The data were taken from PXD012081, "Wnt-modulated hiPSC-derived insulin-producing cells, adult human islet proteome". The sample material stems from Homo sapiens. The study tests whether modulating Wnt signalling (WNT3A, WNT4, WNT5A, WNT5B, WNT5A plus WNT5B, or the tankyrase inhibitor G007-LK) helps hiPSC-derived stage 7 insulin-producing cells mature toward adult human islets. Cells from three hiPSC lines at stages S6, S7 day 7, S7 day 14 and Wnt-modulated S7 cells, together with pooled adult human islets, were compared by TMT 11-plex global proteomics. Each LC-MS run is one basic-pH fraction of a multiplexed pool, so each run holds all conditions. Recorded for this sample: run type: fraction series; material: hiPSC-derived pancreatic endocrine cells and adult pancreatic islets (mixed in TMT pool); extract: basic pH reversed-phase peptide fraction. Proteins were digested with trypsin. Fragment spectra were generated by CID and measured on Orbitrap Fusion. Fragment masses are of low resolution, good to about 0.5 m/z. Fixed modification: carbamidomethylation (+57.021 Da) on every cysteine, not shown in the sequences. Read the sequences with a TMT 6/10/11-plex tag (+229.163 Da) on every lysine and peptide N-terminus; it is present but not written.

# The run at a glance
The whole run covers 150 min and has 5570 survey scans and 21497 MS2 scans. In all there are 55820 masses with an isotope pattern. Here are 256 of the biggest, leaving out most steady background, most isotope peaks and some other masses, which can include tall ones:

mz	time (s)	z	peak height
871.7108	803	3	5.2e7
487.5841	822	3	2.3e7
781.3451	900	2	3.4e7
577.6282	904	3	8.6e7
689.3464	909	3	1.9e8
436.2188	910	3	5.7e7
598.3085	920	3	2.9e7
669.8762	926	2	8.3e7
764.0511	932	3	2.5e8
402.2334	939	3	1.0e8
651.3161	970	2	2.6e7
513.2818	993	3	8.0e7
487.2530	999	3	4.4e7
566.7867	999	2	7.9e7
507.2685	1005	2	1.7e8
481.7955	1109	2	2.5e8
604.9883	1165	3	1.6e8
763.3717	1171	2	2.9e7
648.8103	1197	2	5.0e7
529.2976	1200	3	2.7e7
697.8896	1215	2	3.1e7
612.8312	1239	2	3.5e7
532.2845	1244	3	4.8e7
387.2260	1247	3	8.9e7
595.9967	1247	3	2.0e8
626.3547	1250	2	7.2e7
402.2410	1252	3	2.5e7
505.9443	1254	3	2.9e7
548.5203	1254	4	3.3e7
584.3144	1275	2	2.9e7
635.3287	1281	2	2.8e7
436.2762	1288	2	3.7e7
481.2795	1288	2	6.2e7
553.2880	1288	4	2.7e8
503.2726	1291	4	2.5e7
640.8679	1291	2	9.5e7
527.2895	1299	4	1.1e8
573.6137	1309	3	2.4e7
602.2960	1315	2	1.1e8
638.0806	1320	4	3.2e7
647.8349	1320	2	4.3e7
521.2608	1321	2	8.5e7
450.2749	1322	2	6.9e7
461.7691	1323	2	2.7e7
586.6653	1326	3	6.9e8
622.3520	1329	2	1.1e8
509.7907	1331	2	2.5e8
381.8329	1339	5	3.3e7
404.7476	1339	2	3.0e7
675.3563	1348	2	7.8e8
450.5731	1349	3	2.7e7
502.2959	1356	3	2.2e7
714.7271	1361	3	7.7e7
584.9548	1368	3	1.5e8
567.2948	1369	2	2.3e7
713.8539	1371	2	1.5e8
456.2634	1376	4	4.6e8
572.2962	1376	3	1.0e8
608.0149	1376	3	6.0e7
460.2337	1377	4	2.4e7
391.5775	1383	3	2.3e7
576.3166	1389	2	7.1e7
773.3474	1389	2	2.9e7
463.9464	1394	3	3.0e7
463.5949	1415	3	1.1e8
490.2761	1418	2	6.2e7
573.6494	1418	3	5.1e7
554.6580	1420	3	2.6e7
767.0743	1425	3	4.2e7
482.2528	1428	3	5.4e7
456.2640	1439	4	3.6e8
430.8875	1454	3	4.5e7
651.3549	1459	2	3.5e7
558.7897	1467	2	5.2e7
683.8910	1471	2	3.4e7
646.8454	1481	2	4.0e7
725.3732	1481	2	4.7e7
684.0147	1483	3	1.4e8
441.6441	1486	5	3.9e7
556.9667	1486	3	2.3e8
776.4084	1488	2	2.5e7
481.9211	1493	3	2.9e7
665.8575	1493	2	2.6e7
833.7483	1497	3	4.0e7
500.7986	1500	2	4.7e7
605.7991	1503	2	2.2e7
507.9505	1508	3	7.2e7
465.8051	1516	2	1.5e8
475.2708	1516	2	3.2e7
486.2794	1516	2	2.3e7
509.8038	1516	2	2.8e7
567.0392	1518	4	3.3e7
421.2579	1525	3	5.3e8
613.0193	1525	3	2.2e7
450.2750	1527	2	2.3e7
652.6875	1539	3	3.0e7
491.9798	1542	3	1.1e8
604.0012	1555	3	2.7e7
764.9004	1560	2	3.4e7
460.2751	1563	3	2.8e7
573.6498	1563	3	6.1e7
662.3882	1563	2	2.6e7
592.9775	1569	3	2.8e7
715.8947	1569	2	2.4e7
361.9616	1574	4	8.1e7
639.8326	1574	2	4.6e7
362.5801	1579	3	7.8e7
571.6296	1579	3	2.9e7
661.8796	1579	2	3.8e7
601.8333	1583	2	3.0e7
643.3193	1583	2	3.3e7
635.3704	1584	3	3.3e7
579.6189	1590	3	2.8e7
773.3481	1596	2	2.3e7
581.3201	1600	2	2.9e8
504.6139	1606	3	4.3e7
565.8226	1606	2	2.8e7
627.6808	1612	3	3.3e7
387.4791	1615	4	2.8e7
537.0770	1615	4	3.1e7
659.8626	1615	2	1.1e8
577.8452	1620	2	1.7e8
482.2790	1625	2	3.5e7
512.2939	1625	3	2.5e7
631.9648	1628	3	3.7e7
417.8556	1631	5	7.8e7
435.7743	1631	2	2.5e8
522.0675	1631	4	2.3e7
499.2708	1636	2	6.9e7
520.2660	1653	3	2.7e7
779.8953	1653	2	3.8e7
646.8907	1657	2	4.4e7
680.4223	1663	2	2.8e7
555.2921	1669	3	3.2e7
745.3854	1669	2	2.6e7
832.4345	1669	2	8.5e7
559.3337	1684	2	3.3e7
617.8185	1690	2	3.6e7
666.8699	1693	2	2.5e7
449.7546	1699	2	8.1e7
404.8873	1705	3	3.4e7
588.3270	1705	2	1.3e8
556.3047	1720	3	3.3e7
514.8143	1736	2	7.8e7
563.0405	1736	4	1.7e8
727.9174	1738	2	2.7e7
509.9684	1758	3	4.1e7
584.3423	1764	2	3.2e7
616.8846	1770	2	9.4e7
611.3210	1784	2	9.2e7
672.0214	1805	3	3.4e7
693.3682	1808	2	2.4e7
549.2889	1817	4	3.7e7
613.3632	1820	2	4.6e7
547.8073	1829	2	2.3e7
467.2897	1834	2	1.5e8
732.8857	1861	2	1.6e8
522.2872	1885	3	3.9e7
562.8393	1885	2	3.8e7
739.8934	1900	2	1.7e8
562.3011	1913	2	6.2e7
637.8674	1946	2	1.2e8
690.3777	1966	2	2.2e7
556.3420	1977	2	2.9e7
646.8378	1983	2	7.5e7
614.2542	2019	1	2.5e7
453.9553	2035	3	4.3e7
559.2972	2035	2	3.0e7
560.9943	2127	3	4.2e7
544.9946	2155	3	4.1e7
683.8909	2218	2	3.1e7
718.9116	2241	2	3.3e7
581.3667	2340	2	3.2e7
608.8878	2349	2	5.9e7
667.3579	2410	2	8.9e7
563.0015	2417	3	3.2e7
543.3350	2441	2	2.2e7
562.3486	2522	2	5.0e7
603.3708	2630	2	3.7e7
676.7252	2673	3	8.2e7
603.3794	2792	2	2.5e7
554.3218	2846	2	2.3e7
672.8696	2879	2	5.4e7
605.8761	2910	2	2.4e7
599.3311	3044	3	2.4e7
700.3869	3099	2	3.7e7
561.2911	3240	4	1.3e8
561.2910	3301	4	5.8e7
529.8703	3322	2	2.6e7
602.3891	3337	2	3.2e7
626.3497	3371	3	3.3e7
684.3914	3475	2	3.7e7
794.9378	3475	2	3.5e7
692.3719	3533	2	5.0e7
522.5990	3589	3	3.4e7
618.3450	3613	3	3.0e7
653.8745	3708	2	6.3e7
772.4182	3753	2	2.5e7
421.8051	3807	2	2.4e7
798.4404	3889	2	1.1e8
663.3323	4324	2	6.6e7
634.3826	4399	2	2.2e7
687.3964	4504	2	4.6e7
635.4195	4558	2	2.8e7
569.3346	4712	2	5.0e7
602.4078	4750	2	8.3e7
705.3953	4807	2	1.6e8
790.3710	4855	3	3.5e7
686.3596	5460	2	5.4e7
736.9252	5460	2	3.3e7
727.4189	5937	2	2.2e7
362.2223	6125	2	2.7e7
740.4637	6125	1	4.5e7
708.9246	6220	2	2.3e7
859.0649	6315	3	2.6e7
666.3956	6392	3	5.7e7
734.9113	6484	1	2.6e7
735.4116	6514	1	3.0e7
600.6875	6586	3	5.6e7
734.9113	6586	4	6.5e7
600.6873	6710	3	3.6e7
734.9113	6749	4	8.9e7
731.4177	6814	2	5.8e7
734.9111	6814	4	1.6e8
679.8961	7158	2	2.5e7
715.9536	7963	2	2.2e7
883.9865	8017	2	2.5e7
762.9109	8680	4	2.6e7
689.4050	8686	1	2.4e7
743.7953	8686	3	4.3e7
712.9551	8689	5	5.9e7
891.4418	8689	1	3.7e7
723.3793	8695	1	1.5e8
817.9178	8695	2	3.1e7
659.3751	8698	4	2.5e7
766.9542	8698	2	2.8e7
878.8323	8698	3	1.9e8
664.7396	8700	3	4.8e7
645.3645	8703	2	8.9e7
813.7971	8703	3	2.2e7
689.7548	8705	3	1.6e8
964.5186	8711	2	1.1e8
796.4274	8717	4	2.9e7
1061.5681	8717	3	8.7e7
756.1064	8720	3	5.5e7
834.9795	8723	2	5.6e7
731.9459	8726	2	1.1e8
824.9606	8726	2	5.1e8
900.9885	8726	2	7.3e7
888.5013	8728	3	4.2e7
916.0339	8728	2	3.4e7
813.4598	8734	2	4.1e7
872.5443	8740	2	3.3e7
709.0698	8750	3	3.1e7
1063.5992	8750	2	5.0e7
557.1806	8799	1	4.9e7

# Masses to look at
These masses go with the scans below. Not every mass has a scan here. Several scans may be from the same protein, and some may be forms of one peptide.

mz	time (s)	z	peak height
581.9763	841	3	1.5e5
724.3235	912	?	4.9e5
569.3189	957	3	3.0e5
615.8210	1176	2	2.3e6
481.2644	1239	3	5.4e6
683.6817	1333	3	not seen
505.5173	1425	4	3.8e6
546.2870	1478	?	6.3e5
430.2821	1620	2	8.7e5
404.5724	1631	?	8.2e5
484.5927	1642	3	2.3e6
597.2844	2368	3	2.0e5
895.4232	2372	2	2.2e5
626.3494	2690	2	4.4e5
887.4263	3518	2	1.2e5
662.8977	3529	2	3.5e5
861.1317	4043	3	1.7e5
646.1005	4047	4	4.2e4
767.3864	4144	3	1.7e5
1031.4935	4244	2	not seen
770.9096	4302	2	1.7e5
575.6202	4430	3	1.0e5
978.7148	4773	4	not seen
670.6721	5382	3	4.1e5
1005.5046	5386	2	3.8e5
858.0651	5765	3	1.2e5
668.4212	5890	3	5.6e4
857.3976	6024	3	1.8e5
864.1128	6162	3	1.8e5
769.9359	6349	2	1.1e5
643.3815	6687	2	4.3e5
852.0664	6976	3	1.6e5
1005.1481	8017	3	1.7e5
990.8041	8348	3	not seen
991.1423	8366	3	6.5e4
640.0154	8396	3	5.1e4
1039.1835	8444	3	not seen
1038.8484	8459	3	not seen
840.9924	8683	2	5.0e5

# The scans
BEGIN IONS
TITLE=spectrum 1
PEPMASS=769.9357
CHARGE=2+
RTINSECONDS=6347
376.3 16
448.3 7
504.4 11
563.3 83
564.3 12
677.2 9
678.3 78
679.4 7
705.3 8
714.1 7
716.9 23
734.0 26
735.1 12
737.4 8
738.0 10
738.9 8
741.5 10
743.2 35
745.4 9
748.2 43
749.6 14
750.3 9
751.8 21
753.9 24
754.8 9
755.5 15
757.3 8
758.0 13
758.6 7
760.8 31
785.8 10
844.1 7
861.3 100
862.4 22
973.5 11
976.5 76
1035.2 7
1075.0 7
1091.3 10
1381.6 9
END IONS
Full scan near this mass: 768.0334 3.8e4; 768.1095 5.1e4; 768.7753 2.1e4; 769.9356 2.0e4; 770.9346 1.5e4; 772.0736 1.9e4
Candidates:
* AFN(+0.98)DPFIQK: almost certain, 98%
Interpreted peaks: 376.3 (y1), 448.3 (b2), 504.4 (y2), 563.3 (b3), 564.3 (b3 M+1), 678.3 (b4), 679.4 (b4 M+1), 757.3 (b5-18), 760.8 (prec-18^2), 861.3 (y5), 862.4 (y5 M+1), 976.5 (y6)

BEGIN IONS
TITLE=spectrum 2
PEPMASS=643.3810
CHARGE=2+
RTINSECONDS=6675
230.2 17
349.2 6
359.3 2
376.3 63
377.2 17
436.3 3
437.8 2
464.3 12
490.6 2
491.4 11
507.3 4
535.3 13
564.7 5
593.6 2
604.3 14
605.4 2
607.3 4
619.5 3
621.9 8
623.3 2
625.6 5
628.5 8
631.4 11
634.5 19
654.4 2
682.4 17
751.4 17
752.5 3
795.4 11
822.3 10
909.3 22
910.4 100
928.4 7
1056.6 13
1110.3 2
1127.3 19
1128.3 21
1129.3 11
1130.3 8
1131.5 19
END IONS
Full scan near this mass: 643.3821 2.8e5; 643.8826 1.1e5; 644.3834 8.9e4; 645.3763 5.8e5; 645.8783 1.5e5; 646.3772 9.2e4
Candidates:
* FSAFLDK: almost certain, 99%
Interpreted peaks: 349.2 (a1), 359.3 (y1-17), 376.3 (y1), 377.2 (b1), 436.3 (a2), 464.3 (b2), 491.4 (y2), 507.3 (a3), 535.3 (b3), 604.3 (y3), 605.4 (y3 M+1), 634.5 (prec-18^2), 654.4 (a4), 682.4 (b4), 751.4 (y4), 752.5 (y4 M+1), 795.4 (b5), 822.3 (y5), 910.4 (b6)

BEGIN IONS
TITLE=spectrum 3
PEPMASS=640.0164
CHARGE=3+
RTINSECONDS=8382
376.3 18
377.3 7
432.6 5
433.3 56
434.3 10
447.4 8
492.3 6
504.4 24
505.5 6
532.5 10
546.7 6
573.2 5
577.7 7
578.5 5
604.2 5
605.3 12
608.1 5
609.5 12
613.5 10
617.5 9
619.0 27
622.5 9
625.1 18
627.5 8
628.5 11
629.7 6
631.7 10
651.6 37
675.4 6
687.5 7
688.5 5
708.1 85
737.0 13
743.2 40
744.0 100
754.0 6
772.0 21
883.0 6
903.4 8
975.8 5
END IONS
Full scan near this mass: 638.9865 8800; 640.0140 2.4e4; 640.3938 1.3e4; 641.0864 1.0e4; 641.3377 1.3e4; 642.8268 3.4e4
Candidates:
* YVTGACCLFLAGK: highly likely, 90%
Interpreted peaks: 376.3 (y1), 433.3 (y2), 434.3 (y2 M+1), 492.3 (b2), 504.4 (y3), 505.5 (y3 M+1), 577.7 (b8^2), 617.5 (y4), 651.6 (b9^2), 708.1 (b10^2), 743.2 (b11^2), 772.0 (b12^2)

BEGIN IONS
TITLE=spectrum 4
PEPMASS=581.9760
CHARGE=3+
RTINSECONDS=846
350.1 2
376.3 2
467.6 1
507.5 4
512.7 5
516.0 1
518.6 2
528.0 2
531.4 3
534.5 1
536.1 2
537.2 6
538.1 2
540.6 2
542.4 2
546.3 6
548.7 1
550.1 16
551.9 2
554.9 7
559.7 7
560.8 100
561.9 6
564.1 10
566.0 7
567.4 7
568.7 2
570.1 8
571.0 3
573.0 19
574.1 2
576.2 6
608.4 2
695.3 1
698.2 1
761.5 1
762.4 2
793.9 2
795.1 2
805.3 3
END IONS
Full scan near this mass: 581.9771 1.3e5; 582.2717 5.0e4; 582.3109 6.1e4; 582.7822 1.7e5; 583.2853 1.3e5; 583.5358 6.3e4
Candidates:
* RTPSSGM(+15.99)SSTMK: highly likely, 90%
Interpreted peaks: 376.3 (y1), 507.5 (y2), 537.2 (y8^2), 567.4 (b3-17)

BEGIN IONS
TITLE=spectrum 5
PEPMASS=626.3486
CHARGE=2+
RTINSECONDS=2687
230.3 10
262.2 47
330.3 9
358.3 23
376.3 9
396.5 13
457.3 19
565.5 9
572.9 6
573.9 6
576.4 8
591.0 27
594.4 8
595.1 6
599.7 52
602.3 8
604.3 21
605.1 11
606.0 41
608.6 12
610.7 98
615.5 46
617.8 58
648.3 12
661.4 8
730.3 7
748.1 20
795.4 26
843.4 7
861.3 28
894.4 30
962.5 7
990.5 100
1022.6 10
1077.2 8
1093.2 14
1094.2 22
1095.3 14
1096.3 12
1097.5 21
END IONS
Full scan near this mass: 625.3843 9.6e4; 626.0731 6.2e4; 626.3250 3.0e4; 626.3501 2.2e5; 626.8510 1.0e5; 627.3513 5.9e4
Candidates:
* QVFGSLESR: almost certain, 99%
Interpreted peaks: 262.2 (y2), 330.3 (a1), 358.3 (b1), 457.3 (b2), 576.4 (a3), 604.3 (b3), 648.3 (y6), 661.4 (b4), 730.3 (b5-18), 795.4 (y7), 843.4 (b6-18), 861.3 (b6), 894.4 (y8), 962.5 (a7), 990.5 (b7)

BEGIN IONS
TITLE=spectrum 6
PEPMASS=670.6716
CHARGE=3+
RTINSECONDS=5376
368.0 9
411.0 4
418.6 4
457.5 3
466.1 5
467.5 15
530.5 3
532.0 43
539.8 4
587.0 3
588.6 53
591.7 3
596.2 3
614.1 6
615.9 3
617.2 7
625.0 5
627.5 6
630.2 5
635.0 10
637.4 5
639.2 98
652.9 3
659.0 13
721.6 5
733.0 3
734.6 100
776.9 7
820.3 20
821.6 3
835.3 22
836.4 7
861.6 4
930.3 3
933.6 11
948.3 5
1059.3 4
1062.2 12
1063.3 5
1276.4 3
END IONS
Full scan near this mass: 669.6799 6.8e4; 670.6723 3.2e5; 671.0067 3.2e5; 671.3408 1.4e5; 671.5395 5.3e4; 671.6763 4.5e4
Candidates:
* SSSDDVIELTPSNFNR: highly likely, 90%
Interpreted peaks: 368.0 (y6^2), 467.5 (b7^2), 532.0 (b8^2), 588.6 (b9^2), 596.2 (y10^2), 637.4 (y5), 639.2 (b10^2), 734.6 (y6), 820.3 (b6), 835.3 (y7), 836.4 (y7 M+1), 861.6 (b14^2), 933.6 (b7), 948.3 (y8), 1062.2 (b8), 1063.3 (b8 M+1)

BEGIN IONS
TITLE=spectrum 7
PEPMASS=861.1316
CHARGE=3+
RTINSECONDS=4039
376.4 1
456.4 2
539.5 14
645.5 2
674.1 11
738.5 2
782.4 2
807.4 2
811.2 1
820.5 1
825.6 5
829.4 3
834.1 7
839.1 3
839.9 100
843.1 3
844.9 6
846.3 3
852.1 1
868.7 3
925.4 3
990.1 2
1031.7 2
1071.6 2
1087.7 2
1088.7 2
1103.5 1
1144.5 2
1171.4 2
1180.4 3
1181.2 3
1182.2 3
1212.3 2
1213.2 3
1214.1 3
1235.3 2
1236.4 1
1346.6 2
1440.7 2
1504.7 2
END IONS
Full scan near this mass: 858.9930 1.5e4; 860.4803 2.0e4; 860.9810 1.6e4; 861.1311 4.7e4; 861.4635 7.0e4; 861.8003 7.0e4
Candidates:
* LLM(+15.99)ENPYEGPDSQKEK: almost certain, 99%
Interpreted peaks: 456.4 (b2), 539.5 (y5^2), 645.5 (y7^2), 674.1 (y8^2), 829.4 (b5-17), 846.3 (b5), 868.7 (y11^2), 990.1 (y13^2), 1504.7 (b11)

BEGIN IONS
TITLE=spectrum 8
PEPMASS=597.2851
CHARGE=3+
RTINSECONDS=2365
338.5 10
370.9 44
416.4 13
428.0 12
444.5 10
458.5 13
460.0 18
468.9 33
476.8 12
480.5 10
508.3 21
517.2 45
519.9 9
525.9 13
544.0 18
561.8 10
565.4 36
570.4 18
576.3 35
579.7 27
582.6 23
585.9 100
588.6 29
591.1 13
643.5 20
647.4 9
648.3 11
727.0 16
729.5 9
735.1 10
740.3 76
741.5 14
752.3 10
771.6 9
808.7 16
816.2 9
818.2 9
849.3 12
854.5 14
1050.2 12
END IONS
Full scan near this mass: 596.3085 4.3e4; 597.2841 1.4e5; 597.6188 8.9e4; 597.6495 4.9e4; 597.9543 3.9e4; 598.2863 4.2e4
Candidates:
* DVFGSNSNPYM(+15.99)GTR: almost certain, 99%
Interpreted peaks: 370.9 (y6^2), 428.0 (y7^2), 468.9 (b7^2), 525.9 (b8^2), 565.4 (b9-18^2), 648.3 (b4), 729.5 (b11^2), 740.3 (y6), 741.5 (y6 M+1), 808.7 (b13^2), 849.3 (b6), 854.5 (y7)

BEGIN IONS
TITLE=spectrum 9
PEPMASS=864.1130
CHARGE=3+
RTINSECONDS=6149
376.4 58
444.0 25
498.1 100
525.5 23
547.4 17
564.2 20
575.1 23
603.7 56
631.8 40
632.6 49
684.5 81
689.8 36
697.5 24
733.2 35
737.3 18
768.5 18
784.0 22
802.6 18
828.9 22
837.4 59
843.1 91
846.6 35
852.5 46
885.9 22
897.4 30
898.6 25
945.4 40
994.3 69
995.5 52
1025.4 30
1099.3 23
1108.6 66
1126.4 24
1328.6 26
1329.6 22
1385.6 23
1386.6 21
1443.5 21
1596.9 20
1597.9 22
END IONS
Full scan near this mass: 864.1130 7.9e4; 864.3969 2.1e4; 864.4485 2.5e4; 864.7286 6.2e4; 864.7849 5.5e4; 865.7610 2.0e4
Candidates:
* LLIQAEQTSDGPNPCDM(+15.99)VK: almost certain, 99%
Interpreted peaks: 376.4 (y1), 631.8 (y9^2), 684.5 (b11-18^2), 689.8 (y10^2), 697.5 (b4), 733.2 (y11^2), 737.3 (y4), 768.5 (b5), 897.4 (y5 or b6), 994.3 (y6), 1025.4 (b7), 1126.4 (b8), 1328.6 (b10), 1329.6 (b10 M+1), 1385.6 (b11), 1386.6 (b11 M+1), 1596.9 (b13), 1597.9 (b13 M+1)

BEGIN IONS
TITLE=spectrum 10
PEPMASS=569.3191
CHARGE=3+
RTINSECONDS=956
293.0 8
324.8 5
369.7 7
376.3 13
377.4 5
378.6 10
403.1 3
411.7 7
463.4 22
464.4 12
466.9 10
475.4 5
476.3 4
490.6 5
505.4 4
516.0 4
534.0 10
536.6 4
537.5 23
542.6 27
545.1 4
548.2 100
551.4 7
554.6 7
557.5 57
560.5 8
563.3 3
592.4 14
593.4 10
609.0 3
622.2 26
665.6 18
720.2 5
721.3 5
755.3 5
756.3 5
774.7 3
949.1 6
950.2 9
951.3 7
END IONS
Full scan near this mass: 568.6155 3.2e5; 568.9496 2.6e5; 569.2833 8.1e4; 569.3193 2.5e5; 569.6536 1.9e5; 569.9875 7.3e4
Candidates:
* RM(+15.99)DVAVGNQNK: about even, 60%
* something else: about even, 40%
Interpreted peaks: 324.8 (b3^2), 376.3 (y1), 377.4 (y1 M+1), 505.4 (a2), 545.1 (b8^2), 609.0 (b9^2), 665.6 (b10^2)

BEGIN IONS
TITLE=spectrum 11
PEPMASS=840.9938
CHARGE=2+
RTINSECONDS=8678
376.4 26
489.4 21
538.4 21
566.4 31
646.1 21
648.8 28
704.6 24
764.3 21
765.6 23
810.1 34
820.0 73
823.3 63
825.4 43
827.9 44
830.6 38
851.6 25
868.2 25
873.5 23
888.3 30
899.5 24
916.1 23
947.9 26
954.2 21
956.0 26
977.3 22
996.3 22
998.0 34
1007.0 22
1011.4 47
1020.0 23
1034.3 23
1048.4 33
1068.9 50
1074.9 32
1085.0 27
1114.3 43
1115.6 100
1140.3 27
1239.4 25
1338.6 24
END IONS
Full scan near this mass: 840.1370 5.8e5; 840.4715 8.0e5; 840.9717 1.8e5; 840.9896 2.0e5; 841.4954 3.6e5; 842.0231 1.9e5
Candidates:
* LVVECFSQLK: almost certain, 99%
Interpreted peaks: 376.4 (y1), 489.4 (y2), 704.6 (y4), 830.6 (b5), 851.6 (y5), 977.3 (b6), 1011.4 (y6), 1140.3 (y7), 1239.4 (y8), 1338.6 (y9)

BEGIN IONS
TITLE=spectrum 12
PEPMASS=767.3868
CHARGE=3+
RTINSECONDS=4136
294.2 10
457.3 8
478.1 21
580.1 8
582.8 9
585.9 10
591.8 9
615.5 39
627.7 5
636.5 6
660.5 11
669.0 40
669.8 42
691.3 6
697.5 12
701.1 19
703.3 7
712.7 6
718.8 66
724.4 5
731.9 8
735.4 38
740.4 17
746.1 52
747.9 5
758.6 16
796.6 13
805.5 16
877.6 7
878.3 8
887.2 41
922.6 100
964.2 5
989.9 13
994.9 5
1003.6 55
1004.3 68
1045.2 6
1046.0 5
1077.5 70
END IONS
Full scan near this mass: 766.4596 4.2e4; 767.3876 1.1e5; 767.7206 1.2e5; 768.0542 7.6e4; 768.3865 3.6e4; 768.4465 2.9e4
Candidates:
* ETHKPLGDWSYAYM(+15.99)Q: almost certain, 99%
Interpreted peaks: 294.2 (y2), 457.3 (y3), 478.1 (b4^2), 582.8 (b6^2), 591.8 (b11^3), 615.5 (b12^3), 669.0 (b8^2), 669.8 (b13^3), 691.3 (y5), 718.8 (b14^3), 796.6 (b10-18^2), 805.5 (b10^2), 887.2 (b11^2), 922.6 (b12^2), 964.2 (y7), 1004.3 (b13^2), 1077.5 (b14^2)

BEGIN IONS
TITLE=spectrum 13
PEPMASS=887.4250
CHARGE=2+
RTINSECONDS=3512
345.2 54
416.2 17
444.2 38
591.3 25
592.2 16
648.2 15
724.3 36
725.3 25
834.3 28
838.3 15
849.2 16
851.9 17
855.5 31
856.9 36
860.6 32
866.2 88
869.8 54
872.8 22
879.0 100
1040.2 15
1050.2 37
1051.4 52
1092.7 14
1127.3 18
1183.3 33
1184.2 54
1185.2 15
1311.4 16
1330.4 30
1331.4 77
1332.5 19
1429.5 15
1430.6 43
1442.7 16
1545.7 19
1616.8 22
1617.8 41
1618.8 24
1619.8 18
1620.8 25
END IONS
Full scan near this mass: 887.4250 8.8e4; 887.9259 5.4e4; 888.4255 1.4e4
Relative to scan 8, this peptide measures about 16.00 Da lighter. Recurring here: that scan's b4 and b6. Moved by the same mass: that scan's y6 to 724.3, y7 to 838.3.
Candidates:
* DVFGSNSNPYMGTR: almost certain, 99%
Interpreted peaks: 345.2 (b1), 416.2 (a2), 444.2 (b2), 591.3 (b3), 648.2 (b4), 724.3 (y6), 838.3 (y7), 849.2 (b6), 1183.3 (y11), 1330.4 (y12), 1429.5 (y13)

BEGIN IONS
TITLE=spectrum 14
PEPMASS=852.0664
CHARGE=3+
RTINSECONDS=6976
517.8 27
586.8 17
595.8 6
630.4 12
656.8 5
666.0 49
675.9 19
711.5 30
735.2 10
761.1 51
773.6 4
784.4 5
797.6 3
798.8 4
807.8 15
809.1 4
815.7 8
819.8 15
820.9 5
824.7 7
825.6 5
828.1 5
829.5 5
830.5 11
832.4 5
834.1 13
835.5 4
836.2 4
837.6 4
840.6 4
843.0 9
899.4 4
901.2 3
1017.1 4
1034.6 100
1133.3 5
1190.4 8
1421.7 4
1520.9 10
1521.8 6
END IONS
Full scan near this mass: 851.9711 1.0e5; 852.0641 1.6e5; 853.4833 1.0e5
Candidates:
* ALQLEDGSFCAVPEGSENDMR: highly likely, 90%
Interpreted peaks: 517.8 (y9^2), 675.9 (b10^2), 711.5 (b11^2), 761.1 (b12^2), 784.4 (b5), 819.8 (y15-17^2 or y15-18^2), 899.4 (b6), 1034.6 (y9), 1133.3 (y10), 1190.4 (b20^2 or b9), 1421.7 (b11), 1520.9 (b12), 1521.8 (b12 M+1)

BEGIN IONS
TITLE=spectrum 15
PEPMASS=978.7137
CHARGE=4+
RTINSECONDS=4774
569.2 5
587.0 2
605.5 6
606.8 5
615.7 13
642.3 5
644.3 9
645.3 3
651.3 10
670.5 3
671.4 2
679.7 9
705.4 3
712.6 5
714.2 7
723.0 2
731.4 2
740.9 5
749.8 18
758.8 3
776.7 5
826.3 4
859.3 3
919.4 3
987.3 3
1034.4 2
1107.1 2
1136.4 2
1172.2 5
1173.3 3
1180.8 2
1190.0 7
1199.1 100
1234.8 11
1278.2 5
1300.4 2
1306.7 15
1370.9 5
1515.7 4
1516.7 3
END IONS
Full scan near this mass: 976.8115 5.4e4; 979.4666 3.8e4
Candidates:
* EEGVSQQGQGAGSAPSGSGSSWVQ(+0.98)GDDPSM(+15.99)SLTQK: about even, 45%
* EEGVSQQGQGAGSAPSGSGSSWVQGDDPSM(+15.99)SLTQ(+0.98)K: less likely, 15%
* EEGVSQQGQGAGSAPSGSGSSWVQ(+0.98)GDDP(+15.99)SMSLTQK: less likely, 10%
* something else: less likely, 30%
Same sequence; the site is what is uncertain.
Interpreted peaks, assuming the first: 605.5 (y3), 644.3 (b4), 645.3 (b4 M+1), 679.7 (b12^2), 731.4 (b5), 859.3 (b6), 919.4 (y14^2), 987.3 (b7), 1107.1 (y19^2), 1180.8 (b23^2), 1199.1 (y21^2), 1234.8 (y22^2), 1278.2 (y23^2), 1306.7 (y24^2), 1370.9 (y26^2), 1515.7 (b14), 1516.7 (b14 M+1)

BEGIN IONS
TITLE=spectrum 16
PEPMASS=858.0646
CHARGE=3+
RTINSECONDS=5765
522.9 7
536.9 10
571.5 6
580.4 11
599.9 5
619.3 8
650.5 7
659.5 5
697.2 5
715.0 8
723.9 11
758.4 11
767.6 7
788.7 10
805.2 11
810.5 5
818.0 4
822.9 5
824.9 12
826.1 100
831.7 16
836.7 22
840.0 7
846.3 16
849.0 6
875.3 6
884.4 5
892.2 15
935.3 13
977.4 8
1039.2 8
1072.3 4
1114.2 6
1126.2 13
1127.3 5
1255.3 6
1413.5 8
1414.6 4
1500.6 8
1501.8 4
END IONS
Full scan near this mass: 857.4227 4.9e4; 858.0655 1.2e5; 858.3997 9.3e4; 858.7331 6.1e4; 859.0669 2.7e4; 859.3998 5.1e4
Candidates:
* DLLGCFHSGTESFSGEGCQVR: almost certain, 99%
Interpreted peaks: 536.9 (b7^2), 580.4 (b8^2), 659.5 (b10^2), 715.0 (b11-18^2), 723.9 (b11^2), 758.4 (b12-18^2), 767.6 (b12^2), 805.2 (y7), 831.7 (b13-18^2), 892.2 (y8), 935.3 (b6), 977.4 (b16^2), 1039.2 (y9), 1072.3 (b7), 1126.2 (y10), 1127.3 (y10 M+1), 1255.3 (y11), 1413.5 (y13), 1414.6 (y13 M+1), 1500.6 (y14), 1501.8 (y14 M+1)

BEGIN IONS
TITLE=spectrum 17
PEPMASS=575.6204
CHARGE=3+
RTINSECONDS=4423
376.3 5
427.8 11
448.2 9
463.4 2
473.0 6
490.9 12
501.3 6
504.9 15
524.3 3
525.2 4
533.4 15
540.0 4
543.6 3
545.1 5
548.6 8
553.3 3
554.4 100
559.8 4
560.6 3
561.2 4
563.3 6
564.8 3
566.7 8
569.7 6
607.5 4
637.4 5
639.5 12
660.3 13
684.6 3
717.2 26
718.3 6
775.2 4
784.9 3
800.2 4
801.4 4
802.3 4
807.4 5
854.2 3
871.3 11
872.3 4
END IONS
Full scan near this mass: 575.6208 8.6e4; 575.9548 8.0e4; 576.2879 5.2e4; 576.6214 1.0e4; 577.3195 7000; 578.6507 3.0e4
Candidates:
* FM(+15.99)LYAHGPDLCR: almost certain, 99%
Interpreted peaks: 427.8 (y7^2), 448.2 (y3), 463.4 (y8^2), 504.9 (b6^2), 524.3 (b2), 533.4 (b7^2), 563.3 (y4), 637.4 (b3), 639.5 (b9^2), 660.3 (y5), 717.2 (y6), 718.3 (y6 M+1), 800.2 (b4), 871.3 (b5), 872.3 (b5 M+1)

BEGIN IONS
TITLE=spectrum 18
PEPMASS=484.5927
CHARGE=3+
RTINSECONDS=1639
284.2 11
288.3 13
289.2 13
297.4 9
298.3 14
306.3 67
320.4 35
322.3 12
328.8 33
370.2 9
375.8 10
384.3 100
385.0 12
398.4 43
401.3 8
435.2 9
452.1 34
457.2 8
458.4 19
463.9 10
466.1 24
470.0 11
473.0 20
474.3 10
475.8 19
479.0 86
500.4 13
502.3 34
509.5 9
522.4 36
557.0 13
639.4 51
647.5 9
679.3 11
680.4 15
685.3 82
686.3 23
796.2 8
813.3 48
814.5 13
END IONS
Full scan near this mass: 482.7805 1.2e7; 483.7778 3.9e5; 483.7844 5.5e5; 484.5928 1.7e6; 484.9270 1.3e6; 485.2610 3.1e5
Candidates:
* GNTHQYSIFR: almost certain, 99%
Interpreted peaks: 320.4 (b4^2), 322.3 (y2), 384.3 (b5^2), 401.3 (b2), 435.2 (y3), 466.1 (b6^2), 474.3 (a3), 475.8 (y7^2), 479.0 (prec-18^3), 500.4 (b7-18^2), 502.3 (b3), 509.5 (b7^2), 522.4 (y4), 557.0 (b8-18^2), 639.4 (b4 or b9^2), 685.3 (y5), 686.3 (y5 M+1), 813.3 (y6), 814.5 (y6 M+1)

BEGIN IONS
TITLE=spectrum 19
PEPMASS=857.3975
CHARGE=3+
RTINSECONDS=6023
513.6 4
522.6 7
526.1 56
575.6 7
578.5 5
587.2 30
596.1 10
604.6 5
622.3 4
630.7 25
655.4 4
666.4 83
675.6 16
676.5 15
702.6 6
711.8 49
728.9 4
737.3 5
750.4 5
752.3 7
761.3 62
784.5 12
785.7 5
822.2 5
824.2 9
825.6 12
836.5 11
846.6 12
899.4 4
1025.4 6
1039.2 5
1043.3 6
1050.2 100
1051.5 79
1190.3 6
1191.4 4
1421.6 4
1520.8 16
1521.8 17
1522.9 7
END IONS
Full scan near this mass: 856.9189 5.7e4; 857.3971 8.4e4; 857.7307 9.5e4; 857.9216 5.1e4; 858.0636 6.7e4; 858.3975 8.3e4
Against scan 14, this peptide measures about 15.99 Da heavier. Shared peaks include that scan's b5, b6, b10^2, b11, b11^2, b12 and b12^2. Shifted by that mass, divided by the ion's charge: that scan's y9 to 1050.2, y9^2 to 526.1.
Candidates:
* ALQLEDGSFCAVPEGSENDM(+15.99)R: highly likely, 90%
Interpreted peaks: 526.1 (y9^2), 575.6 (y10^2), 655.4 (b4), 675.6 (b10^2), 711.8 (b11^2), 761.3 (b12^2), 784.5 (b5), 785.7 (b5 M+1), 824.2 (y7), 836.5 (y15^2), 899.4 (b6), 1025.4 (b8-18), 1043.3 (b8), 1050.2 (y9), 1190.3 (b9), 1191.4 (b9 M+1), 1421.6 (b11), 1520.8 (b12), 1521.8 (b12 M+1)

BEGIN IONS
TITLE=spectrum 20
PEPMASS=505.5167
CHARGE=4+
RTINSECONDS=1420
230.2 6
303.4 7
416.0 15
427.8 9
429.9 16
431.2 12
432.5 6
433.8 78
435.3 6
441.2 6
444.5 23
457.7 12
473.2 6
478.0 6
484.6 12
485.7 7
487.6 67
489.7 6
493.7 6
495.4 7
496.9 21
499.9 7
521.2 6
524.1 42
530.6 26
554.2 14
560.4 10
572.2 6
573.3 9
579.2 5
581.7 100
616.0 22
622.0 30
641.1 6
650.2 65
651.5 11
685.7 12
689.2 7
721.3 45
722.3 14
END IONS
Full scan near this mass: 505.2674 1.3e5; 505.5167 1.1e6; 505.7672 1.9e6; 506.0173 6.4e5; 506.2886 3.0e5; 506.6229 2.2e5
Candidates:
* YWAAHDKEEAANR: almost certain, 99%
Interpreted peaks: 429.9 (b5^2), 431.2 (y4), 433.8 (y9^3), 444.5 (b7^3), 487.6 (b6^2 or b8^3), 524.1 (y7^2), 530.6 (b9^3), 554.2 (b10^3), 560.4 (y5), 579.2 (b2), 581.7 (y8^2), 650.2 (b3 or y9^2), 685.7 (y10^2), 689.2 (y6), 721.3 (b4 or y11^2)

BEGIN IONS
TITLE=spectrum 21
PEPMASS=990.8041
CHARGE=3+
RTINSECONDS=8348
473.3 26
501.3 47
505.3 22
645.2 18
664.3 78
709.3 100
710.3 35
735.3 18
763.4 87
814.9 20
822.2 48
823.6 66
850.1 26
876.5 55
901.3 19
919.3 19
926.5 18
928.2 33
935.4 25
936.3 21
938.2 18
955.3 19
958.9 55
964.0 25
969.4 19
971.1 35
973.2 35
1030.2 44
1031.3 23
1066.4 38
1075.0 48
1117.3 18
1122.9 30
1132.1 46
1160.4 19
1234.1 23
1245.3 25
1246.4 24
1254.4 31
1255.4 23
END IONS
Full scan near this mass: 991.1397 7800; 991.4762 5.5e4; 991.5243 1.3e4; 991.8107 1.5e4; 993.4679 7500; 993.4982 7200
Candidates:
* QGVNCLESQGQNTAGDFLLGM(+15.99)GICR: highly likely, 90%
Interpreted peaks: 505.3 (y4), 709.3 (y6), 710.3 (y6 M+1), 822.2 (y7), 823.6 (b13^2), 901.3 (b6), 935.4 (y8), 971.1 (y18^2), 1030.2 (b7), 1031.3 (b7 M+1), 1075.0 (b18^2), 1117.3 (b8), 1160.4 (b20^2), 1234.1 (b21^2), 1245.3 (b9), 1246.4 (b9 M+1), 1254.4 (y11), 1255.4 (y11 M+1)

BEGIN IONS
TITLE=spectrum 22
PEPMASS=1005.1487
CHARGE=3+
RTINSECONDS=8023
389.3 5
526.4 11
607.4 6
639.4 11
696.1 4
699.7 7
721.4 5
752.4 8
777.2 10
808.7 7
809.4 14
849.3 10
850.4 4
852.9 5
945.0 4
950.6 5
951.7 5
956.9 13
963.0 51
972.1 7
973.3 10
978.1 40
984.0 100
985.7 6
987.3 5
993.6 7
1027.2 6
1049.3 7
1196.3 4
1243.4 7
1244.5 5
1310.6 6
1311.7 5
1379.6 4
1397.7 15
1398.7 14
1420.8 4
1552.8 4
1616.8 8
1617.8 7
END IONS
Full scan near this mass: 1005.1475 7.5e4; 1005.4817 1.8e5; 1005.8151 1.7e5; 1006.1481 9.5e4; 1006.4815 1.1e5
Candidates:
* TYINQLSM(+15.99)NSPEM(+15.99)SECDILHTLR: almost certain, 99%
Interpreted peaks: 389.3 (y3), 526.4 (y4), 607.4 (b3), 639.4 (y5), 696.1 (y11^2), 721.4 (b4), 752.4 (y6), 849.3 (b5), 852.9 (y14^2), 1243.4 (y10), 1310.6 (b9), 1311.7 (b9 M+1), 1379.6 (b10-18), 1397.7 (b10), 1398.7 (b10 M+1), 1616.8 (y13), 1617.8 (y13 M+1)

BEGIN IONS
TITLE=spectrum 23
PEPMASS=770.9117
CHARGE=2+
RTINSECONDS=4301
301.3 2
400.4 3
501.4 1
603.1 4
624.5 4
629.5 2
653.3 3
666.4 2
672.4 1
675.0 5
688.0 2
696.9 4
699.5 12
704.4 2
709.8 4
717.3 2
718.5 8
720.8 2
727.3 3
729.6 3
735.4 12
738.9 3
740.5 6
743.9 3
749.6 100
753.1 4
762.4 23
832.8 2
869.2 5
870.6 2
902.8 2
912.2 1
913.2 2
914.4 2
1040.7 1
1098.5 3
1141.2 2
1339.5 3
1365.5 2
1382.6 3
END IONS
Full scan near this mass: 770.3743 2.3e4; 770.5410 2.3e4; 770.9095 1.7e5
Candidates: no confident match

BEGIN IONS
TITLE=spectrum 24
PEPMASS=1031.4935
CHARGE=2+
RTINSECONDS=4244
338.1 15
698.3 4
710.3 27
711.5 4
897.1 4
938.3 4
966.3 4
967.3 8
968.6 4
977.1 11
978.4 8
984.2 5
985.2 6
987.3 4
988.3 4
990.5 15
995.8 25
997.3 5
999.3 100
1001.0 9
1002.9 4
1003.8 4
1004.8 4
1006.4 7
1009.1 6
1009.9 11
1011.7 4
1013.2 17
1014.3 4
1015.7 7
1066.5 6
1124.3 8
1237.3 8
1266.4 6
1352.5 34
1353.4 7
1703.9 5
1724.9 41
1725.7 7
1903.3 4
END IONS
Candidates:
* EYCNTVQLDSGIDYR: almost certain, 99%
Interpreted peaks: 338.1 (y2), 710.3 (y6), 938.3 (y8), 1066.5 (y9), 1124.3 (b7), 1237.3 (b8), 1266.4 (y11), 1352.5 (b9), 1353.4 (b9 M+1), 1703.9 (y14), 1724.9 (b13), 1725.7 (b13 M+1)

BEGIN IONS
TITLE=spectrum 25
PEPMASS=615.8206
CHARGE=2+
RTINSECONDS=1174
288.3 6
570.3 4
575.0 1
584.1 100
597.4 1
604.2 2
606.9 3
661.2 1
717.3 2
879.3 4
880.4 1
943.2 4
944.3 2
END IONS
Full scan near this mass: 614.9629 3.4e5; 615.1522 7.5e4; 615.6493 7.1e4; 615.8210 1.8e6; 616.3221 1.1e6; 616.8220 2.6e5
Candidates:
* GPGEM(+15.99)PEIR: highly likely, 90%
Interpreted peaks: 288.3 (y2), 570.3 (b4), 606.9 (prec-18^2), 717.3 (b5), 943.2 (b7)

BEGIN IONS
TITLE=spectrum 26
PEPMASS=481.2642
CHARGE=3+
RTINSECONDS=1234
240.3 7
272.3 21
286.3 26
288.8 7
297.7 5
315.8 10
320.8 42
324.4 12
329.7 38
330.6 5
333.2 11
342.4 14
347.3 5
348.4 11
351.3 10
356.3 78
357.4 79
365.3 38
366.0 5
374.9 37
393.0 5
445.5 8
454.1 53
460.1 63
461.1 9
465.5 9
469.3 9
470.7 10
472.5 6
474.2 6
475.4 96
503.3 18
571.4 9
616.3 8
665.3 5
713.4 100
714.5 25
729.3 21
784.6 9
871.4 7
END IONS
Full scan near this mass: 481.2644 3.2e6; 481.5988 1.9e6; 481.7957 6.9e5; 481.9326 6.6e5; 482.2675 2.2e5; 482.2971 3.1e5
Candidates:
* M(+15.99)GHSAPLTNIR: almost certain, 99%
Interpreted peaks: 286.3 (b3^2), 329.7 (b4^2), 348.4 (y6-18^2), 356.3 (b5-18^2 or y10^3), 357.4 (y6^2), 365.3 (b5^2), 393.0 (y7^2), 470.7 (b7^2), 475.4 (prec-18^3), 503.3 (y4), 571.4 (b3), 616.3 (y5), 713.4 (y6), 714.5 (y6 M+1), 729.3 (b5), 784.6 (y7), 871.4 (y8)

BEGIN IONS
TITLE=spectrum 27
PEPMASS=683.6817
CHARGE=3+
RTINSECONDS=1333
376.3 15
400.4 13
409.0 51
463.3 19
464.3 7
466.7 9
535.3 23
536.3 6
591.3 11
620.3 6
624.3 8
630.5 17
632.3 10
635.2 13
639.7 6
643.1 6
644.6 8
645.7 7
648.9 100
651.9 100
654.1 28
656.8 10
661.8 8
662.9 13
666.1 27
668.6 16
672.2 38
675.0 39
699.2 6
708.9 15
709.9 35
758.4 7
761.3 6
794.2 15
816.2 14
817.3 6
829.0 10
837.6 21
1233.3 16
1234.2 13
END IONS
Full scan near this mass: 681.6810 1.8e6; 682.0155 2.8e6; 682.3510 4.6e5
Candidates:
* YAAPEQNN(+0.98)DPQQSK: about even, 55%
* YAAPEQN(+0.98)NDPQQSK: less likely, 35%
* YAAPEQ(+0.98)NNDPQQSK: less likely, 5%
Same sequence; the site is what is uncertain.
Interpreted peaks, assuming the first: 376.3 (y1), 409.0 (y5^2), 463.3 (y2), 535.3 (b3), 536.3 (b3 M+1), 591.3 (y3), 632.3 (b4), 644.6 (y9^2), 656.8 (b10-18^2), 666.1 (b10^2), 758.4 (y11^2), 761.3 (b5), 794.2 (b12^2), 816.2 (y5), 817.3 (y5 M+1), 829.0 (y13^2), 837.6 (b13^2)

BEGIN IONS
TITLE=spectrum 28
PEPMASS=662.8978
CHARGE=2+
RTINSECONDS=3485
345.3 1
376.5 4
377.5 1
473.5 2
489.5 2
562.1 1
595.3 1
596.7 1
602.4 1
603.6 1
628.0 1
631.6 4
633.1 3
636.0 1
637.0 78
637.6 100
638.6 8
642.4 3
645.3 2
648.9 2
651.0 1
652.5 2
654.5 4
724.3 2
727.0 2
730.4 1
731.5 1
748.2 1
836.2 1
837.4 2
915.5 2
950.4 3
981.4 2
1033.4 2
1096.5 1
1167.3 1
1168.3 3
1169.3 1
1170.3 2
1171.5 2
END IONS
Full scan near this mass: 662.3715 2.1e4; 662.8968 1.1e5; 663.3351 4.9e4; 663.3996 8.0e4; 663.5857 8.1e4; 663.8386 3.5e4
Candidates:
* DSYQLLK: highly likely, 90%
Interpreted peaks: 376.5 (y1), 377.5 (y1 M+1)

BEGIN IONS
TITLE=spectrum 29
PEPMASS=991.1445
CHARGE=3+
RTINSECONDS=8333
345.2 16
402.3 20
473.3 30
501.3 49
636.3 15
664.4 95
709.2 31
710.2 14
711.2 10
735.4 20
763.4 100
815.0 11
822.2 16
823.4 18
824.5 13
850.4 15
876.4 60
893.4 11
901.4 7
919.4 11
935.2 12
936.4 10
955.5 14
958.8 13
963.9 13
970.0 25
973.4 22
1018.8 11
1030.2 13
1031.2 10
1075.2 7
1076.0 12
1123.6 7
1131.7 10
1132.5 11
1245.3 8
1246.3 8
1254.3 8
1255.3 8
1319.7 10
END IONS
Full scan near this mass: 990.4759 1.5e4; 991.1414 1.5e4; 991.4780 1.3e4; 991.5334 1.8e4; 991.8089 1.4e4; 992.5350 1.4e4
Candidates:
* QGVNCLESQGQNTAGDFLLGM(+15.99)GICR selected as M+1: highly likely, 90%
Interpreted peaks: 709.2 (y6), 710.2 (y6 M+1), 822.2 (y7), 823.4 (b13^2), 901.4 (b6), 935.2 (y8), 1018.8 (b17^2), 1030.2 (b7), 1031.2 (b7 M+1), 1075.2 (b18^2), 1131.7 (b19^2), 1245.3 (b9), 1254.3 (y11)

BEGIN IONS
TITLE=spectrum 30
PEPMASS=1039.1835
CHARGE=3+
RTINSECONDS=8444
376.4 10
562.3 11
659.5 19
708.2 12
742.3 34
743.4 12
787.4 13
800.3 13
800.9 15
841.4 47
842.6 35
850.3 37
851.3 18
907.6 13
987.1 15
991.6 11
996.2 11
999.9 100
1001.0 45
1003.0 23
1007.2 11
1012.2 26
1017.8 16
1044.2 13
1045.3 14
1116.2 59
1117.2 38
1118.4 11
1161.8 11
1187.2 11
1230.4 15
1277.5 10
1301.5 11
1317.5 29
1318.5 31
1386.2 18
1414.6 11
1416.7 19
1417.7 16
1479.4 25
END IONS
Candidates:
* DSGGPVVCN(+0.98)GQLQGVVSWGHGCAWK selected as M+1: highly likely, 90%
Interpreted peaks: 376.4 (y1), 562.3 (y2), 659.5 (y9^2), 708.2 (b12^2), 742.3 (b6), 743.4 (b6 M+1), 800.3 (b14^2), 841.4 (b7), 850.3 (y5), 851.3 (y5 M+1), 907.6 (y14^2), 987.1 (y6), 999.9 (y16^2), 1044.2 (y7), 1116.2 (b9), 1117.2 (b9 M+1), 1161.8 (b21^2), 1187.2 (y19^2), 1230.4 (y8), 1277.5 (b23^2), 1301.5 (b11), 1317.5 (y9), 1414.6 (b12), 1416.7 (y10), 1417.7 (y10 M+1)

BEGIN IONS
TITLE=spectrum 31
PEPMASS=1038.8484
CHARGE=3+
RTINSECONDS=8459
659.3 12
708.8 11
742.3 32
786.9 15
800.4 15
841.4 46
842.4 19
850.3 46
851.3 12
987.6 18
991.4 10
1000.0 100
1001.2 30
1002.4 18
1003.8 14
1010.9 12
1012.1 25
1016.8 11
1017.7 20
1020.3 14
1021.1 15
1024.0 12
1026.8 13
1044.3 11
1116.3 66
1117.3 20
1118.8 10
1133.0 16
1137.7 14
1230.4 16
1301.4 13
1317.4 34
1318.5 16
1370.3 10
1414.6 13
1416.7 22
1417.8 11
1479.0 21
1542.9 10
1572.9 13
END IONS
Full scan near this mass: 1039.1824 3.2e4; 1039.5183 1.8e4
Candidates:
* DSGGPVVCN(+0.98)GQLQGVVSWGHGCAWK: highly likely, 95%
Interpreted peaks: 659.3 (y9^2), 708.8 (y10^2), 742.3 (b6), 786.9 (y12^2), 800.4 (b14^2), 841.4 (b7), 842.4 (b7 M+1), 850.3 (y5), 851.3 (y5 M+1), 987.6 (y6), 1000.0 (y16^2), 1001.2 (b8), 1044.3 (y7), 1116.3 (b9), 1117.3 (b9 M+1), 1133.0 (b20^2), 1137.7 (y18^2), 1230.4 (y8), 1301.4 (b11), 1317.4 (y9), 1318.5 (y9 M+1), 1370.3 (b24^2), 1414.6 (b12), 1416.7 (y10), 1417.8 (y10 M+1)

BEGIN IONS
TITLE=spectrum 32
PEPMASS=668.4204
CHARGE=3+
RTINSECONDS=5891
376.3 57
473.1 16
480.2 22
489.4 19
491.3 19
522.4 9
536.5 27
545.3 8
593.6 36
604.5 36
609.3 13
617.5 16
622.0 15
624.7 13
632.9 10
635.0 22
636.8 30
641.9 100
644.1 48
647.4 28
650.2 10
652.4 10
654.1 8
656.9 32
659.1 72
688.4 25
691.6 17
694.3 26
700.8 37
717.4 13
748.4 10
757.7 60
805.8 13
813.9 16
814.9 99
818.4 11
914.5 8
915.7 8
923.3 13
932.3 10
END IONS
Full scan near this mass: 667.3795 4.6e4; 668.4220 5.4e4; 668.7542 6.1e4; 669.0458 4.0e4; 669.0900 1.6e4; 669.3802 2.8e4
Candidates:
* KAVSNINTLLDK: almost certain, 99%
Interpreted peaks: 376.3 (y1), 480.2 (b5^2), 491.3 (y2), 536.5 (b6^2), 593.6 (b7^2), 604.5 (y3), 635.0 (b8-18^2), 644.1 (b8^2), 691.6 (b9-18^2), 700.8 (b9^2), 717.4 (y4), 757.7 (b3), 814.9 (b11^2), 914.5 (y6-18), 915.7 (y6-17)

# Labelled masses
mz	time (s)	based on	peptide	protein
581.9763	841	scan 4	RTPSSGM(+15.99)SSTMK	UBR4
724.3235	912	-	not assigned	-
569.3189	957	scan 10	RM(+15.99)DVAVGNQNK (uncertain)	MICAL3, if the peptide is right
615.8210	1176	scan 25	GPGEM(+15.99)PEIR	MDN1
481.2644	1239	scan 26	M(+15.99)GHSAPLTNIR	WDR36
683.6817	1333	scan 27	YAAPEQNN(+0.98)DPQQSK (site uncertain)	WDR36
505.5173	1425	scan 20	YWAAHDKEEAANR	CNTN1
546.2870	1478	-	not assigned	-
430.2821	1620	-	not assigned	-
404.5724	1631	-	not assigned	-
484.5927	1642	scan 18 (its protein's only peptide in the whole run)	GNTHQYSIFR	PNLIPRP1 (rests on one peptide)
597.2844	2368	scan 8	DVFGSNSNPYM(+15.99)GTR	MDN1
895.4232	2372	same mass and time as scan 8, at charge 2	DVFGSNSNPYM(+15.99)GTR	MDN1
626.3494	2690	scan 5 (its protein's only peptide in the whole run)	QVFGSLESR	PNMA2 (rests on one peptide)
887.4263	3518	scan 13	DVFGSNSNPYMGTR	MDN1
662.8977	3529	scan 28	DSYQLLK	TAF5
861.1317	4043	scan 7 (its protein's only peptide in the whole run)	LLM(+15.99)ENPYEGPDSQKEK	DSCC1 (rests on one peptide)
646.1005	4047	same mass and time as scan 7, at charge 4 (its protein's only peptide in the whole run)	LLM(+15.99)ENPYEGPDSQKEK	DSCC1 (rests on one peptide)
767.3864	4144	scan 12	ETHKPLGDWSYAYM(+15.99)Q	ALDH4A1
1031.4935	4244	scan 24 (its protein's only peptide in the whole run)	EYCNTVQLDSGIDYR	AFG1L (rests on one peptide)
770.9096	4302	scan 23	not assigned	-
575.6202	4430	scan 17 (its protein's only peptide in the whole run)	FM(+15.99)LYAHGPDLCR	DROSHA (rests on one peptide)
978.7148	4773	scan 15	EEGVSQQGQGAGSAPSGSGSSWVQ(+0.98)GDDPSM(+15.99)SLTQK (only a guess)	TNKS1BP1, if the peptide is right
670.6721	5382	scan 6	SSSDDVIELTPSNFNR	PDIA6
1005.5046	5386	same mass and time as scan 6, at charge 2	SSSDDVIELTPSNFNR	PDIA6
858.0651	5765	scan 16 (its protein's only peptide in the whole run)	DLLGCFHSGTESFSGEGCQVR	ARFGEF3 (rests on one peptide)
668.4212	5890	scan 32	KAVSNINTLLDK	UBR4
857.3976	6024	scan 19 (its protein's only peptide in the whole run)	ALQLEDGSFCAVPEGSENDM(+15.99)R	PGGT1B (rests on one peptide)
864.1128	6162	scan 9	LLIQAEQTSDGPNPCDM(+15.99)VK	CACNA2D1
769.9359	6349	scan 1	AFN(+0.98)DPFIQK	HSPH1
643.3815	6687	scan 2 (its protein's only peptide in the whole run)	FSAFLDK	ALG13 (rests on one peptide)
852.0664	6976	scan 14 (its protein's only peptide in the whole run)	ALQLEDGSFCAVPEGSENDMR	PGGT1B (rests on one peptide)
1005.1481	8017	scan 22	TYINQLSM(+15.99)NSPEM(+15.99)SECDILHTLR	UBR4
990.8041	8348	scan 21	QGVNCLESQGQNTAGDFLLGM(+15.99)GICR	GALNT16
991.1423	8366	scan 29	QGVNCLESQGQNTAGDFLLGM(+15.99)GICR selected as M+1	GALNT16
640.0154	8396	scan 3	YVTGACCLFLAGK	CCNK
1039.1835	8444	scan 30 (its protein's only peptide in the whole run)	DSGGPVVCN(+0.98)GQLQGVVSWGHGCAWK selected as M+1	PRSS3 (rests on one peptide)
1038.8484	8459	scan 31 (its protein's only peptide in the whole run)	DSGGPVVCN(+0.98)GQLQGVVSWGHGCAWK	PRSS3 (rests on one peptide)
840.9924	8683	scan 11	LVVECFSQLK	MDN1

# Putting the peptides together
- Scans 4, 22 and 32: 3 peptides of E3 ubiquitin-protein ligase UBR4 (UBR4, Q5T4S7). These scans cover residues 1018-1040, 1730-1741 and 3734-3745 of its 5183 residues.
- Scans 8, 11, 13 and 25: 3 peptides of Midasin (MDN1, Q9NU22). These scans cover residues 1996-2009, 2812-2821 and 5547-5555 of its 5596 residues.
- Scans 26 and 27: 2 peptides of WD repeat-containing protein 36 (WDR36, Q8NI36). These scans cover residues 320-330 and 745-758 of its 895 residues.